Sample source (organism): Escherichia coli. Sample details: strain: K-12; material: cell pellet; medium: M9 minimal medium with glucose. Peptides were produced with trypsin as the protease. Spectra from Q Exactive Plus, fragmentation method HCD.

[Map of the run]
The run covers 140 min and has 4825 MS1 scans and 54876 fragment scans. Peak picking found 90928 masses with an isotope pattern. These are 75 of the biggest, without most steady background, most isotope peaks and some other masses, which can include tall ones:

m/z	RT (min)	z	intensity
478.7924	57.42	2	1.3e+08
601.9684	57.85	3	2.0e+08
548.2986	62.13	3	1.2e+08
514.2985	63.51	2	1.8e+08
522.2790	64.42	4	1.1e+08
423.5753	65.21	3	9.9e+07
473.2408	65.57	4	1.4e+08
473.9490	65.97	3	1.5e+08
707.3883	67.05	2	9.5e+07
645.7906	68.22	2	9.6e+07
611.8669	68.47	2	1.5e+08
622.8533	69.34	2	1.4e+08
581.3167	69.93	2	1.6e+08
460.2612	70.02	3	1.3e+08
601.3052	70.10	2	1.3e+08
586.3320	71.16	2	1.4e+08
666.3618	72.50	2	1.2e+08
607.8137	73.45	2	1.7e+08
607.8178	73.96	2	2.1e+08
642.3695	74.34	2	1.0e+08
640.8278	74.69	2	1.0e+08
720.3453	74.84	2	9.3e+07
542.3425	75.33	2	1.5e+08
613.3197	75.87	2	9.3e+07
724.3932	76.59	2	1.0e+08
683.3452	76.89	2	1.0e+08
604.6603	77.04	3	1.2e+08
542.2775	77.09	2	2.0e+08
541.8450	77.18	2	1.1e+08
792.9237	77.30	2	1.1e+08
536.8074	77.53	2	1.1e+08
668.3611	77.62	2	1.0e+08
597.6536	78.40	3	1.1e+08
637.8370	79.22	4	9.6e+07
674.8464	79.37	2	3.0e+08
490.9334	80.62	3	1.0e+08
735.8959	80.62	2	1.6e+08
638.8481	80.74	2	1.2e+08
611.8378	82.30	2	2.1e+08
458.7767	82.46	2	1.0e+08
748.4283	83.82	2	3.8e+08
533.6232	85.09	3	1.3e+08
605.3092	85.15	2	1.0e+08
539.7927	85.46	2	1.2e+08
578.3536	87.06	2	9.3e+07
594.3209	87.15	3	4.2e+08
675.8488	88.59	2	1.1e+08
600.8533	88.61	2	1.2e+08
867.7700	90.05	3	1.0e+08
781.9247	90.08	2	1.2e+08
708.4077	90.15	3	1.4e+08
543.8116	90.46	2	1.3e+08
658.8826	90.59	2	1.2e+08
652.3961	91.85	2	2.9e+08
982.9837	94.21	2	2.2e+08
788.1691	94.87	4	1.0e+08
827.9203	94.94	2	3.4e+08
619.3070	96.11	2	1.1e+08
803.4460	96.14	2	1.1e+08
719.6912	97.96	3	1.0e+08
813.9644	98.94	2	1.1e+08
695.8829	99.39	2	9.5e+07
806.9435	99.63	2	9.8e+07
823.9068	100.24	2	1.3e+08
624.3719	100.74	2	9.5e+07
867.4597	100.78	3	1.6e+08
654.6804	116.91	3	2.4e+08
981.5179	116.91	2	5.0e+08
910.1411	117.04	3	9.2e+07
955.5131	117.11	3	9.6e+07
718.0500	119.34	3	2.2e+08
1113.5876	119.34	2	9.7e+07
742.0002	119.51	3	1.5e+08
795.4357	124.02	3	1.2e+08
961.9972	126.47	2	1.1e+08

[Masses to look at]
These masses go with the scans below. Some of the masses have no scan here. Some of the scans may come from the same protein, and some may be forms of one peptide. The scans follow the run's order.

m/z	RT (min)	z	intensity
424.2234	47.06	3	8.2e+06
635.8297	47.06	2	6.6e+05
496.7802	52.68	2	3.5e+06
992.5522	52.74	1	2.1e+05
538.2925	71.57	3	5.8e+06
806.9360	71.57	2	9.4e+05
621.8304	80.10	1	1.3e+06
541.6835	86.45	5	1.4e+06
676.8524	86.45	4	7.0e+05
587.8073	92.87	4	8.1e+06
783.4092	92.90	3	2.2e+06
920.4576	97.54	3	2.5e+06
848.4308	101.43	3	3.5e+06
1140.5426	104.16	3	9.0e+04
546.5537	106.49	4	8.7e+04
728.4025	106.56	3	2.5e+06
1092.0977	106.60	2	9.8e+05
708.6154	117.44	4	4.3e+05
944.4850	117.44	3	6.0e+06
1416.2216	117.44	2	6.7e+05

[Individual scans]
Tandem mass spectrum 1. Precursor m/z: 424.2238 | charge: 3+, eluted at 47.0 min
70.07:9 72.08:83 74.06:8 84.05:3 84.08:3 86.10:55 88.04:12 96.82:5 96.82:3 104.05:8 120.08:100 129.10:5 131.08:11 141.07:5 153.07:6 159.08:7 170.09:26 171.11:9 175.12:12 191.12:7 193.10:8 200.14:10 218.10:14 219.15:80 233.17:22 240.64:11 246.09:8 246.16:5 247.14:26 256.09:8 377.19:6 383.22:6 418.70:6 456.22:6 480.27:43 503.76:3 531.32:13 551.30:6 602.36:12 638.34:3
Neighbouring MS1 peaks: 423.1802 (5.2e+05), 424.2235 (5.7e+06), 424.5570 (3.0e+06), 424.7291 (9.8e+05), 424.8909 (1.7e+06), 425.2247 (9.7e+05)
Possible identities: {"VFLGTDSAPHAR": 0.99}
Peak assignments:
* 70.07 = imm. P
* 72.08 = imm. V
* 74.06 = imm. T
* 86.10 = imm. L/I
* 88.04 = imm. D
* 120.08 = imm. F
* 131.08 = internal GT-CO
* 141.07 = internal GT-H2O
* 159.08 = internal GT
* 171.11 = internal LG
* 175.12 = y1
* 219.15 = a2
* 240.64 = y4++
* 246.16 = y2
* 247.14 = b2
* 377.19 = y7++
* 383.22 = y3
* 418.70 = y8-H2O++
* 456.22 = y9++
* 480.27 = y4
* 503.76 = y10-H2O++
* 551.30 = y5
* 638.34 = y6

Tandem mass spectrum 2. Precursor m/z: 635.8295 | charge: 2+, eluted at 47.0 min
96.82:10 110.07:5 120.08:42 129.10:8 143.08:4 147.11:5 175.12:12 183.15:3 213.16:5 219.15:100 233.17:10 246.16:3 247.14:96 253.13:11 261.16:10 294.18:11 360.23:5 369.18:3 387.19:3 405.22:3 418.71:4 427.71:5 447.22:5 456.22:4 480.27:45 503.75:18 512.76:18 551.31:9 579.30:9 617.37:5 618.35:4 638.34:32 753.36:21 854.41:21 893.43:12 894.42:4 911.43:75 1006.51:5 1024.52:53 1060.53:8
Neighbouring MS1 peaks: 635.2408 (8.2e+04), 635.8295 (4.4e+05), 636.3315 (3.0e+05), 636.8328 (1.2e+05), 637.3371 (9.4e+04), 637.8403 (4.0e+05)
Same neutral mass as scan 1, at another charge and at about the same time. Shared peaks include that scan's b2, y1, y2, y4, y5, y6 and y9++.
Possible identities: {"VFLGTDSAPHAR": 0.99}
Peak assignments:
* 110.07 = imm. H
* 120.08 = imm. F
* 175.12 = y1
* 219.15 = a2
* 233.17 = internal FL-CO
* 246.16 = y2
* 247.14 = b2
* 261.16 = internal FL
* 360.23 = b3
* 418.71 = y8-H2O++
* 427.71 = y8++
* 447.22 = y9-H2O++
* 456.22 = y9++
* 480.27 = y4
* 503.75 = y10-H2O++
* 512.76 = y10++
* 551.31 = y5
* 638.34 = y6
* 753.36 = y7
* 854.41 = y8
* 893.43 = y9-H2O
* 894.42 = y9-NH3
* 911.43 = y9
* 1006.51 = y10-H2O
* 1024.52 = y10

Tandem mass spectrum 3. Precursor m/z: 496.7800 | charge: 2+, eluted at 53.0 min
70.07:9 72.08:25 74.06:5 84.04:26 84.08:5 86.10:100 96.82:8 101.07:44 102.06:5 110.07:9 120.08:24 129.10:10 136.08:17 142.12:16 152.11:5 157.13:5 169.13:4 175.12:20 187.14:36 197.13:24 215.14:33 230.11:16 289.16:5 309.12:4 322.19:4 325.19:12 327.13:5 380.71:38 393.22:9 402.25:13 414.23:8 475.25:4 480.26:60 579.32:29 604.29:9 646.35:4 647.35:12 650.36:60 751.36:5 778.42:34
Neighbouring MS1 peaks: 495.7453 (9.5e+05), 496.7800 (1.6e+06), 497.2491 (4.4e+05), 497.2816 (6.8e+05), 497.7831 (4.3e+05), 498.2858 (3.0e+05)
Possible identities: {"LTQAVSAFR": 0.99}
Peak assignments:
* 72.08 = imm. V
* 74.06 = imm. T
* 84.04 = imm. Q-NH3
* 86.10 = imm. L/I
* 101.07 = imm. Q
* 120.08 = imm. F
* 175.12 = y1
* 187.14 = a2
* 197.13 = b2-H2O
* 215.14 = b2
* 230.11 = internal TQ
* 322.19 = y2
* 325.19 = b3-H2O
* 380.71 = y7-H2O++
* 393.22 = y3
* 414.23 = b4
* 480.26 = y4
* 579.32 = y5
* 650.36 = y6
* 778.42 = y7

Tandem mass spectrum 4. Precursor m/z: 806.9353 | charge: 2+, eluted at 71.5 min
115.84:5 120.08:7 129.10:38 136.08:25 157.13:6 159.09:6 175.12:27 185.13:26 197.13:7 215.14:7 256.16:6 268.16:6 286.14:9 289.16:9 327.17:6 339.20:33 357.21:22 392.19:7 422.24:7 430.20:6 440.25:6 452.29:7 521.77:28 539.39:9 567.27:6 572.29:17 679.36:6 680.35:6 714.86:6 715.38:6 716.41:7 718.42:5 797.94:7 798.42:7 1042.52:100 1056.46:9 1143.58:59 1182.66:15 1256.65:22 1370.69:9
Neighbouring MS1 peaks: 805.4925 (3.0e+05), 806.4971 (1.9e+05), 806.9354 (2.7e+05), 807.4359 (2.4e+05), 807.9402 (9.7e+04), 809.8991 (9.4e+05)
Possible identities: {"LAATITPQHLMFNR": 0.99}
Peak assignments:
* 120.08 = imm. F
* 157.13 = a2
* 175.12 = y1
* 185.13 = b2
* 197.13 = internal TI-H2O
* 215.14 = internal TI
* 256.16 = b3
* 289.16 = y2
* 327.17 = internal TPQ
* 339.20 = b4-H2O
* 357.21 = b4
* 440.25 = internal ITPQ
* 452.29 = b5-H2O
* 521.77 = y8++
* 567.27 = y4
* 572.29 = y9++
* 679.36 = y11++
* 680.35 = y5
* 714.86 = y12++
* 797.94 = precursor-H2O++
* 798.42 = precursor-NH3++
* 1042.52 = y8
* 1143.58 = y9
* 1256.65 = y10

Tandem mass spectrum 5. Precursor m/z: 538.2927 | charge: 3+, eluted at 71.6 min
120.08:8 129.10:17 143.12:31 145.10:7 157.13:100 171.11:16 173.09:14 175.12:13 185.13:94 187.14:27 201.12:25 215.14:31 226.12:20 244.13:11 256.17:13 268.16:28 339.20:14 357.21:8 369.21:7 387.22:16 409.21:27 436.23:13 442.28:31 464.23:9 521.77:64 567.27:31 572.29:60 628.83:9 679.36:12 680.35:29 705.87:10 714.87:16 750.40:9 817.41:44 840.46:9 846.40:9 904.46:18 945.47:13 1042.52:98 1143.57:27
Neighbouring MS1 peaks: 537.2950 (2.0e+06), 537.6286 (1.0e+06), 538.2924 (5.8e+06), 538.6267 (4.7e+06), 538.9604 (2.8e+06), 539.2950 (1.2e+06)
The same neutral mass as scan 4, in a different charge state and at about the same time. Shared peaks include that scan's y4, y5, y8, y8++, y9, y9++, y11++ and y12++.
Possible identities: {"LAATITPQHLMFNR": 0.99}
Peak assignments:
* 120.08 = imm. F
* 145.10 = internal AT-CO
* 157.13 = a2
* 173.09 = internal AT
* 175.12 = y1
* 185.13 = b2
* 187.14 = internal TI-CO
* 215.14 = internal TI
* 226.12 = internal PQ
* 244.13 = internal AAT
* 256.17 = b3
* 339.20 = b4-H2O
* 357.21 = b4
* 387.22 = internal ATIT
* 409.21 = y6++
* 436.23 = y3
* 521.77 = y8++
* 567.27 = y4
* 572.29 = y9++
* 628.83 = y10++
* 679.36 = y11++
* 680.35 = y5
* 705.87 = y12-H2O++
* 714.87 = y12++
* 750.40 = y13++
* 817.41 = y6
* 945.47 = y7
* 1042.52 = y8
* 1143.57 = y9

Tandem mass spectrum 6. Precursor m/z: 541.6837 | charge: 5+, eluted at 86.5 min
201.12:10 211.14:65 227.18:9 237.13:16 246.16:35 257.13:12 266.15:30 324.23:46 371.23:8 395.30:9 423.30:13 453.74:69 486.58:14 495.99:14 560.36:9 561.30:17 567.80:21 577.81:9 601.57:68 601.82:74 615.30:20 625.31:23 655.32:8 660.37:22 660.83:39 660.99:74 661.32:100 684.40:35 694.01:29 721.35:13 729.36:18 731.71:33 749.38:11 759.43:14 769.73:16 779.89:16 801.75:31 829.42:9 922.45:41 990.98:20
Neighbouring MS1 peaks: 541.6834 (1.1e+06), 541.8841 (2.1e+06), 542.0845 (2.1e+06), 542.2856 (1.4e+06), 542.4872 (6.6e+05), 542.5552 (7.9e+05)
Possible identities: {"IGMPLLVHGEVTHADIDIFDREAR": 0.99}
Peak assignments:
* 201.12 = internal VT
* 211.14 = internal PL
* 227.18 = internal LL
* 237.13 = internal VH
* 246.16 = y2
* 266.15 = y4++
* 324.23 = internal PLL
* 423.30 = internal PLLV
* 453.74 = y7++
* 486.58 = y12+++
* 560.36 = internal PLLVH
* 567.80 = y9++
* 615.30 = y16+++
* 625.31 = y10++
* 660.83 = y11++
* 660.99 = y17+++
* 661.32 = y17+++ 13C
* 694.01 = y18+++
* 729.36 = y12++
* 731.71 = y19+++
* 779.89 = y13++
* 801.75 = y21+++
* 829.42 = y14++
* 922.45 = y16++
* 990.98 = y17++

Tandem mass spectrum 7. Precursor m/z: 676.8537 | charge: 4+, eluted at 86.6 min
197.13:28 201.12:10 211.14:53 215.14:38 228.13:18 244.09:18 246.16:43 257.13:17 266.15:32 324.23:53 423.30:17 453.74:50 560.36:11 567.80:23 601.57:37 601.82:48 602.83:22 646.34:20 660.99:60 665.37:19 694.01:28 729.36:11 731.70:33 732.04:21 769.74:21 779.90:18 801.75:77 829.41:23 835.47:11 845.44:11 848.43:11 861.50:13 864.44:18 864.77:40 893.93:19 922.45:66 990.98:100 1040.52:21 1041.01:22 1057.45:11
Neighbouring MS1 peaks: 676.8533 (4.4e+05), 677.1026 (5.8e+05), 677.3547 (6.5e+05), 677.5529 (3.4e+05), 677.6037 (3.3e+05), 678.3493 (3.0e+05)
The same neutral mass as scan 6, in a different charge state and at about the same time. The peaks in common include scan 6's y12++, y14++, y16++, y17++, y17+++, y18+++, y19+++ and y21+++.
Possible identities: {"IGMPLLVHGEVTHADIDIFDREAR": 0.99}
Peak assignments:
* 201.12 = internal VT
* 211.14 = internal PL
* 246.16 = y2
* 266.15 = y4++
* 324.23 = internal PLL
* 423.30 = internal PLLV
* 453.74 = y7++
* 560.36 = internal PLLVH
* 567.80 = y9++
* 601.57 = y21++++
* 601.82 = y21++++ 13C
* 660.99 = y17+++
* 694.01 = y18+++
* 729.36 = y12++
* 731.70 = y19+++
* 801.75 = y21+++
* 829.41 = y14++
* 845.44 = y22+++
* 861.50 = b8
* 864.44 = y23+++
* 864.77 = y23+++ 13C
* 922.45 = y16++
* 990.98 = y17++
* 1040.52 = y18++

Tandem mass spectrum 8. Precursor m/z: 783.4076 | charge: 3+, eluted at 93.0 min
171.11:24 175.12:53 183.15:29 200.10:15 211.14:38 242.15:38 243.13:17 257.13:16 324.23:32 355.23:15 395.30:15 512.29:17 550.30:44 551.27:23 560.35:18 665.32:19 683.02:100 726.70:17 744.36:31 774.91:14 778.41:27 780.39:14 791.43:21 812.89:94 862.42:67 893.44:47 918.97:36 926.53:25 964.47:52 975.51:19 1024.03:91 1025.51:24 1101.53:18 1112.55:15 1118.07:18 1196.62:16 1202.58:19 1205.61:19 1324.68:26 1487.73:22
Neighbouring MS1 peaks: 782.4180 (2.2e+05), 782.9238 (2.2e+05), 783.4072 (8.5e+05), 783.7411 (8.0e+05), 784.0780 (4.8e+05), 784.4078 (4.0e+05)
Compared with scan 6, the neutral mass is about 356.18 Da lighter. Moved by the same mass, divided by the ion's charge: scan 6's y12++ to 551.27 (y9++ here), y16++ to 744.36 (y13++ here), y17++ to 812.89 (y14++ here), y21+++ to 683.02 (y18+++ here).
Possible identities: {"IGMPLLVHGEVTHADIDIFDR": 0.99}
Peak assignments:
* 171.11 = b2
* 175.12 = y1
* 183.15 = internal PL-CO
* 211.14 = internal PL
* 324.23 = internal PLL
* 512.29 = b5
* 550.30 = y4
* 551.27 = y9++
* 560.35 = internal PLLVH
* 665.32 = y5
* 683.02 = y18+++
* 726.70 = y19+++
* 744.36 = y13++
* 778.41 = y6
* 812.89 = y14++
* 862.42 = y15++
* 893.44 = y7
* 918.97 = y16++
* 964.47 = y8
* 975.51 = y17++
* 1024.03 = y18++
* 1101.53 = y9
* 1118.07 = y20++
* 1202.58 = y10
* 1487.73 = y13

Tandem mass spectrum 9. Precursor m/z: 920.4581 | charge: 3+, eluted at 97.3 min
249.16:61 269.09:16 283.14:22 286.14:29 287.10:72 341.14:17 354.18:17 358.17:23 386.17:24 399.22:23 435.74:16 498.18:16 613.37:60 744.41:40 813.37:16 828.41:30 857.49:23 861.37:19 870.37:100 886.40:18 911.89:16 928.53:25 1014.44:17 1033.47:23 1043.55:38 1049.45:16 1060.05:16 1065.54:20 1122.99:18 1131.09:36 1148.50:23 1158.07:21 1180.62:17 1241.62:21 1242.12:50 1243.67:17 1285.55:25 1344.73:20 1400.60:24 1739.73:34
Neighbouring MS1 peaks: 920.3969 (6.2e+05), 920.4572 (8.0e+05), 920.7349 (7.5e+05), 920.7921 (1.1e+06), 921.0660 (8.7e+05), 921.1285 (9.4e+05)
Possible identities: {"LYPANATTNSSH[+15.9949]GVTSVDAIMPVLER": 0.90}
Peak assignments:
* 249.16 = a2
* 283.14 = internal PAN
* 286.14 = internal VDA
* 354.18 = internal PANA
* 358.17 = internal ANAT
* 399.22 = internal VDAI
* 613.37 = y5
* 744.41 = y6
* 828.41 = y24+++
* 857.49 = y7
* 928.53 = y8
* 1043.55 = y9
* 1065.54 = y20++
* 1158.07 = y22++
* 1242.12 = y24++
Looks chimeric with: DGNVEFAWTPNQNHDFTAGYGFDR/3 at m/z 920.07, with b3 287.10, b4 386.17, y8 886.40, y9 1033.47, y10 1148.50, y11 1285.55

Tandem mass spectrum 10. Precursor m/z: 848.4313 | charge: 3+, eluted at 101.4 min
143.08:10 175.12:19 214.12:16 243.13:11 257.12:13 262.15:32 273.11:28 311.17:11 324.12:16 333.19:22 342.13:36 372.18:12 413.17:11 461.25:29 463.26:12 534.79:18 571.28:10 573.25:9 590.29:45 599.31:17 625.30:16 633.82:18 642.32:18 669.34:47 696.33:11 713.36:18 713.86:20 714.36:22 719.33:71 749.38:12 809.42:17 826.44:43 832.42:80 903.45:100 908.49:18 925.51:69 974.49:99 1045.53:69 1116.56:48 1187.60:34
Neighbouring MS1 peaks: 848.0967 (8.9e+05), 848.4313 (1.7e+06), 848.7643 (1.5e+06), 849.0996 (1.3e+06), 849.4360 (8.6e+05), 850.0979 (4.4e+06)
Possible identities: {"VTQQNASLVQESAAAAAALEEQASR": 0.99}
Peak assignments:
* 143.08 = internal AA
* 175.12 = y1
* 214.12 = internal AAA
* 243.13 = internal LE
* 257.12 = internal QQ
* 262.15 = y2
* 311.17 = b3-H2O
* 333.19 = y3
* 372.18 = internal LEE
* 461.25 = y4
* 571.28 = b5
* 590.29 = y5
* 625.30 = b6-NH3
* 642.32 = b6
* 719.33 = y6
* 832.42 = y7
* 903.45 = y8
* 974.49 = y9
* 1045.53 = y10
* 1116.56 = y11
* 1187.60 = y12

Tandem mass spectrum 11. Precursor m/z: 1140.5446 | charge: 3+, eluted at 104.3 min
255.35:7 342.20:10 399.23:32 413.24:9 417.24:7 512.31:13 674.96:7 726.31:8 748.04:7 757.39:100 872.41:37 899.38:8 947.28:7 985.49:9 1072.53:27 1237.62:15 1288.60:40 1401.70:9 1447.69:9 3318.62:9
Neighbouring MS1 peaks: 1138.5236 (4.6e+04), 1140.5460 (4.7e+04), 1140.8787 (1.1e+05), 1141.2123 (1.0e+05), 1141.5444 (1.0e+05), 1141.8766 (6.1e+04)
Possible identities: {"ILDAVPAGHDFTPLM[+15.9949]TC[+57.0215]YLTDSLDPNELER": 0.90}
Peak assignments:
* 342.20 = b3
* 399.23 = internal LDAV
* 413.24 = b4
* 417.24 = y3
* 512.31 = b5
* 757.39 = y6
* 872.41 = y7
* 985.49 = y8
* 1072.53 = y9
* 1237.62 = b12
* 1288.60 = y11
* 1401.70 = y12

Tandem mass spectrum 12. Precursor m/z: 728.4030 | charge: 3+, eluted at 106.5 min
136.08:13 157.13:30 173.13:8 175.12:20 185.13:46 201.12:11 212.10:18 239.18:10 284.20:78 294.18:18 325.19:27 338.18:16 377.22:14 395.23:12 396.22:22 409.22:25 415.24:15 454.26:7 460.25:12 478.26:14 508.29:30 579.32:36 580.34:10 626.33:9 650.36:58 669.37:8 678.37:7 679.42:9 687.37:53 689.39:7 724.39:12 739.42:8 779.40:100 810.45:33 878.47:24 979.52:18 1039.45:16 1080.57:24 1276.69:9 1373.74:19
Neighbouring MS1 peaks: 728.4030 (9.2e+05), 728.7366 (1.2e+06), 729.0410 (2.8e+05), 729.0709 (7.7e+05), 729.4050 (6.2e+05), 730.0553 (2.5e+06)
Possible identities: {"AIVMPNLAPPVTTVEAAVAYR": 0.99}
Peak assignments:
* 136.08 = imm. Y
* 157.13 = a2
* 173.13 = internal VT-CO
* 175.12 = y1
* 185.13 = b2
* 201.12 = internal VT
* 212.10 = internal PN
* 284.20 = b3
* 294.18 = internal PPV
* 325.19 = internal PNL
* 338.18 = y2
* 395.23 = internal PPVT
* 396.22 = internal PNLA
* 409.22 = y3
* 415.24 = b4
* 508.29 = y4
* 579.32 = y5
* 626.33 = b6
* 650.36 = y6
* 678.37 = y13-H2O++
* 687.37 = y13++
* 739.42 = b7
* 779.40 = y7
* 810.45 = b8
* 878.47 = y8
* 979.52 = y9
* 1080.57 = y10
* 1276.69 = y12
* 1373.74 = y13

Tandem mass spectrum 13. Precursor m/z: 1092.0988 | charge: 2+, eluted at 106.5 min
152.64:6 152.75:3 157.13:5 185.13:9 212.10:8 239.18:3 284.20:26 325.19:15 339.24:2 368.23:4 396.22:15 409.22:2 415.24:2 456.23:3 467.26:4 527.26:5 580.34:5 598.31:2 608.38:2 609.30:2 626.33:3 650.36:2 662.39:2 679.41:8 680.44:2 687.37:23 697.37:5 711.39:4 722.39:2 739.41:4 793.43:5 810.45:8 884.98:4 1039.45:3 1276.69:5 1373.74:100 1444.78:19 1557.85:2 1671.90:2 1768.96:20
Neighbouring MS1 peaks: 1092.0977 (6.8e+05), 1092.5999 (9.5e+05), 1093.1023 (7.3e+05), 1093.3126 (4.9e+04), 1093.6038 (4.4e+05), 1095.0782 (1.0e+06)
Same neutral mass as scan 12, at another charge and at about the same time. Shared peaks include scan 12's b6, b7, b8, y3, y6, y12, y13 and y13++.
Possible identities: {"AIVMPNLAPPVTTVEAAVAYR": 0.99}
Peak assignments:
* 157.13 = a2
* 185.13 = b2
* 212.10 = internal PN
* 284.20 = b3
* 325.19 = internal PNL
* 396.22 = internal PNLA
* 409.22 = y3
* 415.24 = b4
* 456.23 = internal MPNL
* 609.30 = b6-NH3
* 626.33 = b6
* 650.36 = y6
* 687.37 = y13++
* 722.39 = b7-NH3
* 739.41 = b7
* 793.43 = b8-NH3
* 810.45 = b8
* 884.98 = y17++
* 1276.69 = y12
* 1373.74 = y13
* 1444.78 = y14
* 1557.85 = y15
* 1671.90 = y16
* 1768.96 = y17

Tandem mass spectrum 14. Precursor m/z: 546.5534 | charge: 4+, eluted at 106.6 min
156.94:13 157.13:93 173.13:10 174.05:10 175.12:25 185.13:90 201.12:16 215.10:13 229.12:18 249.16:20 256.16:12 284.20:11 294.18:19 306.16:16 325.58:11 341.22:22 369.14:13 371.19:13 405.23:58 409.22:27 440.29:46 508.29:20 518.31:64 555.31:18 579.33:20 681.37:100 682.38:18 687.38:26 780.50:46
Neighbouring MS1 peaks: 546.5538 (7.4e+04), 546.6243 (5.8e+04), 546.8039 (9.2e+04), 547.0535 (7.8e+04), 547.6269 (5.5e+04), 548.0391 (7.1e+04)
Same neutral mass as scan 13, at another charge and at about the same time. Shared peaks include that scan's b2, b3, y3 and y13++.
Possible identities: {"AIVMPNLAPPVTTVEAAVAYR": 0.90}
Peak assignments:
* 157.13 = a2
* 175.12 = y1
* 185.13 = b2
* 284.20 = b3
* 294.18 = internal PPV
* 371.19 = internal VEAA
* 409.22 = y3
* 508.29 = y4
* 579.33 = y5
* 687.38 = y13++

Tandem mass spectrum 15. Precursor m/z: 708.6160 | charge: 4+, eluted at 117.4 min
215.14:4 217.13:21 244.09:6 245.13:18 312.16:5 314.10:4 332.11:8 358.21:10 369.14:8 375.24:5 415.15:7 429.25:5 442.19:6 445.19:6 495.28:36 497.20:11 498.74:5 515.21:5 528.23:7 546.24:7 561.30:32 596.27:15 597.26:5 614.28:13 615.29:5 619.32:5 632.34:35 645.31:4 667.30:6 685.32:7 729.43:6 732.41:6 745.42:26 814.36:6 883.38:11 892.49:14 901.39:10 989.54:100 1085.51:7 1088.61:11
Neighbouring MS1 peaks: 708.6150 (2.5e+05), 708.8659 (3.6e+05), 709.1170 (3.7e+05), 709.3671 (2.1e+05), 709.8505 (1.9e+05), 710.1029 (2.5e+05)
Possible identities: {"EEQQVAESIALTDDTLVPFLAGETVR": 0.99}
Peak assignments:
* 215.14 = internal LT
* 217.13 = internal PF-CO
* 245.13 = internal PF
* 314.10 = internal TDD-H2O
* 332.11 = internal TDD
* 358.21 = y3-NH3
* 369.14 = b3-H2O
* 375.24 = y3
* 429.25 = internal PFLA
* 445.19 = internal LTDD
* 495.28 = y9++
* 497.20 = b4-H2O
* 515.21 = b4
* 561.30 = y5
* 596.27 = b5-H2O
* 614.28 = b5
* 632.34 = y6
* 667.30 = b6-H2O
* 685.32 = b6
* 745.42 = y7
* 814.36 = b7
* 883.38 = b8-H2O
* 892.49 = y8
* 901.39 = b8
* 989.54 = y9
* 1085.51 = b10
* 1088.61 = y10

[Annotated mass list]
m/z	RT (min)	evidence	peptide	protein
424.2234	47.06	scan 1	VFLGTDSAPHAR	pyrC
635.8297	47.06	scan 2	VFLGTDSAPHAR	pyrC
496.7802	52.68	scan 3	LTQAVSAFR	tar
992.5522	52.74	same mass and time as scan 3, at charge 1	LTQAVSAFR	tar
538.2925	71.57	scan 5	LAATITPQHLMFNR	pyrC
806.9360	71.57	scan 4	LAATITPQHLMFNR	pyrC
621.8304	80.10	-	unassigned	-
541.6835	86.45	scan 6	IGMPLLVHGEVTHADIDIFDREAR	pyrC
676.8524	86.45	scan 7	IGMPLLVHGEVTHADIDIFDREAR	pyrC
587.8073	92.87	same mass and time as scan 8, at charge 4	IGMPLLVHGEVTHADIDIFDR	pyrC
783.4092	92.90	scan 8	IGMPLLVHGEVTHADIDIFDR	pyrC
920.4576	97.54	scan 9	LYPANATTNSSH[+15.9949]GVTSVDAIMPVLER	a variant or close relative of pyrC
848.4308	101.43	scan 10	VTQQNASLVQESAAAAAALEEQASR	tar
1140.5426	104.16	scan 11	ILDAVPAGHDFTPLM[+15.9949]TC[+57.0215]YLTDSLDPNELER	pyrC
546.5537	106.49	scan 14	AIVMPNLAPPVTTVEAAVAYR	pyrC
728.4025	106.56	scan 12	AIVMPNLAPPVTTVEAAVAYR	pyrC
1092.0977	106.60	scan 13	AIVMPNLAPPVTTVEAAVAYR	pyrC
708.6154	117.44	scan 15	EEQQVAESIALTDDTLVPFLAGETVR	pyrC
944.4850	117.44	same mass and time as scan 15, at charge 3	EEQQVAESIALTDDTLVPFLAGETVR	pyrC
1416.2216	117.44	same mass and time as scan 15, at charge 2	EEQQVAESIALTDDTLVPFLAGETVR	pyrC

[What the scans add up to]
- Scans 1, 2, 4, 5, 6, 7, 8, 9, 11, 12, 13, 14 and 15: 8 peptides of Dihydroorotase (pyrC, P05020) or of its close relatives.
- Scans 3 and 10: 2 peptides of Methyl-accepting chemotaxis protein II (tar, P07017). These scans cover residues 481-514 of its 553 residues.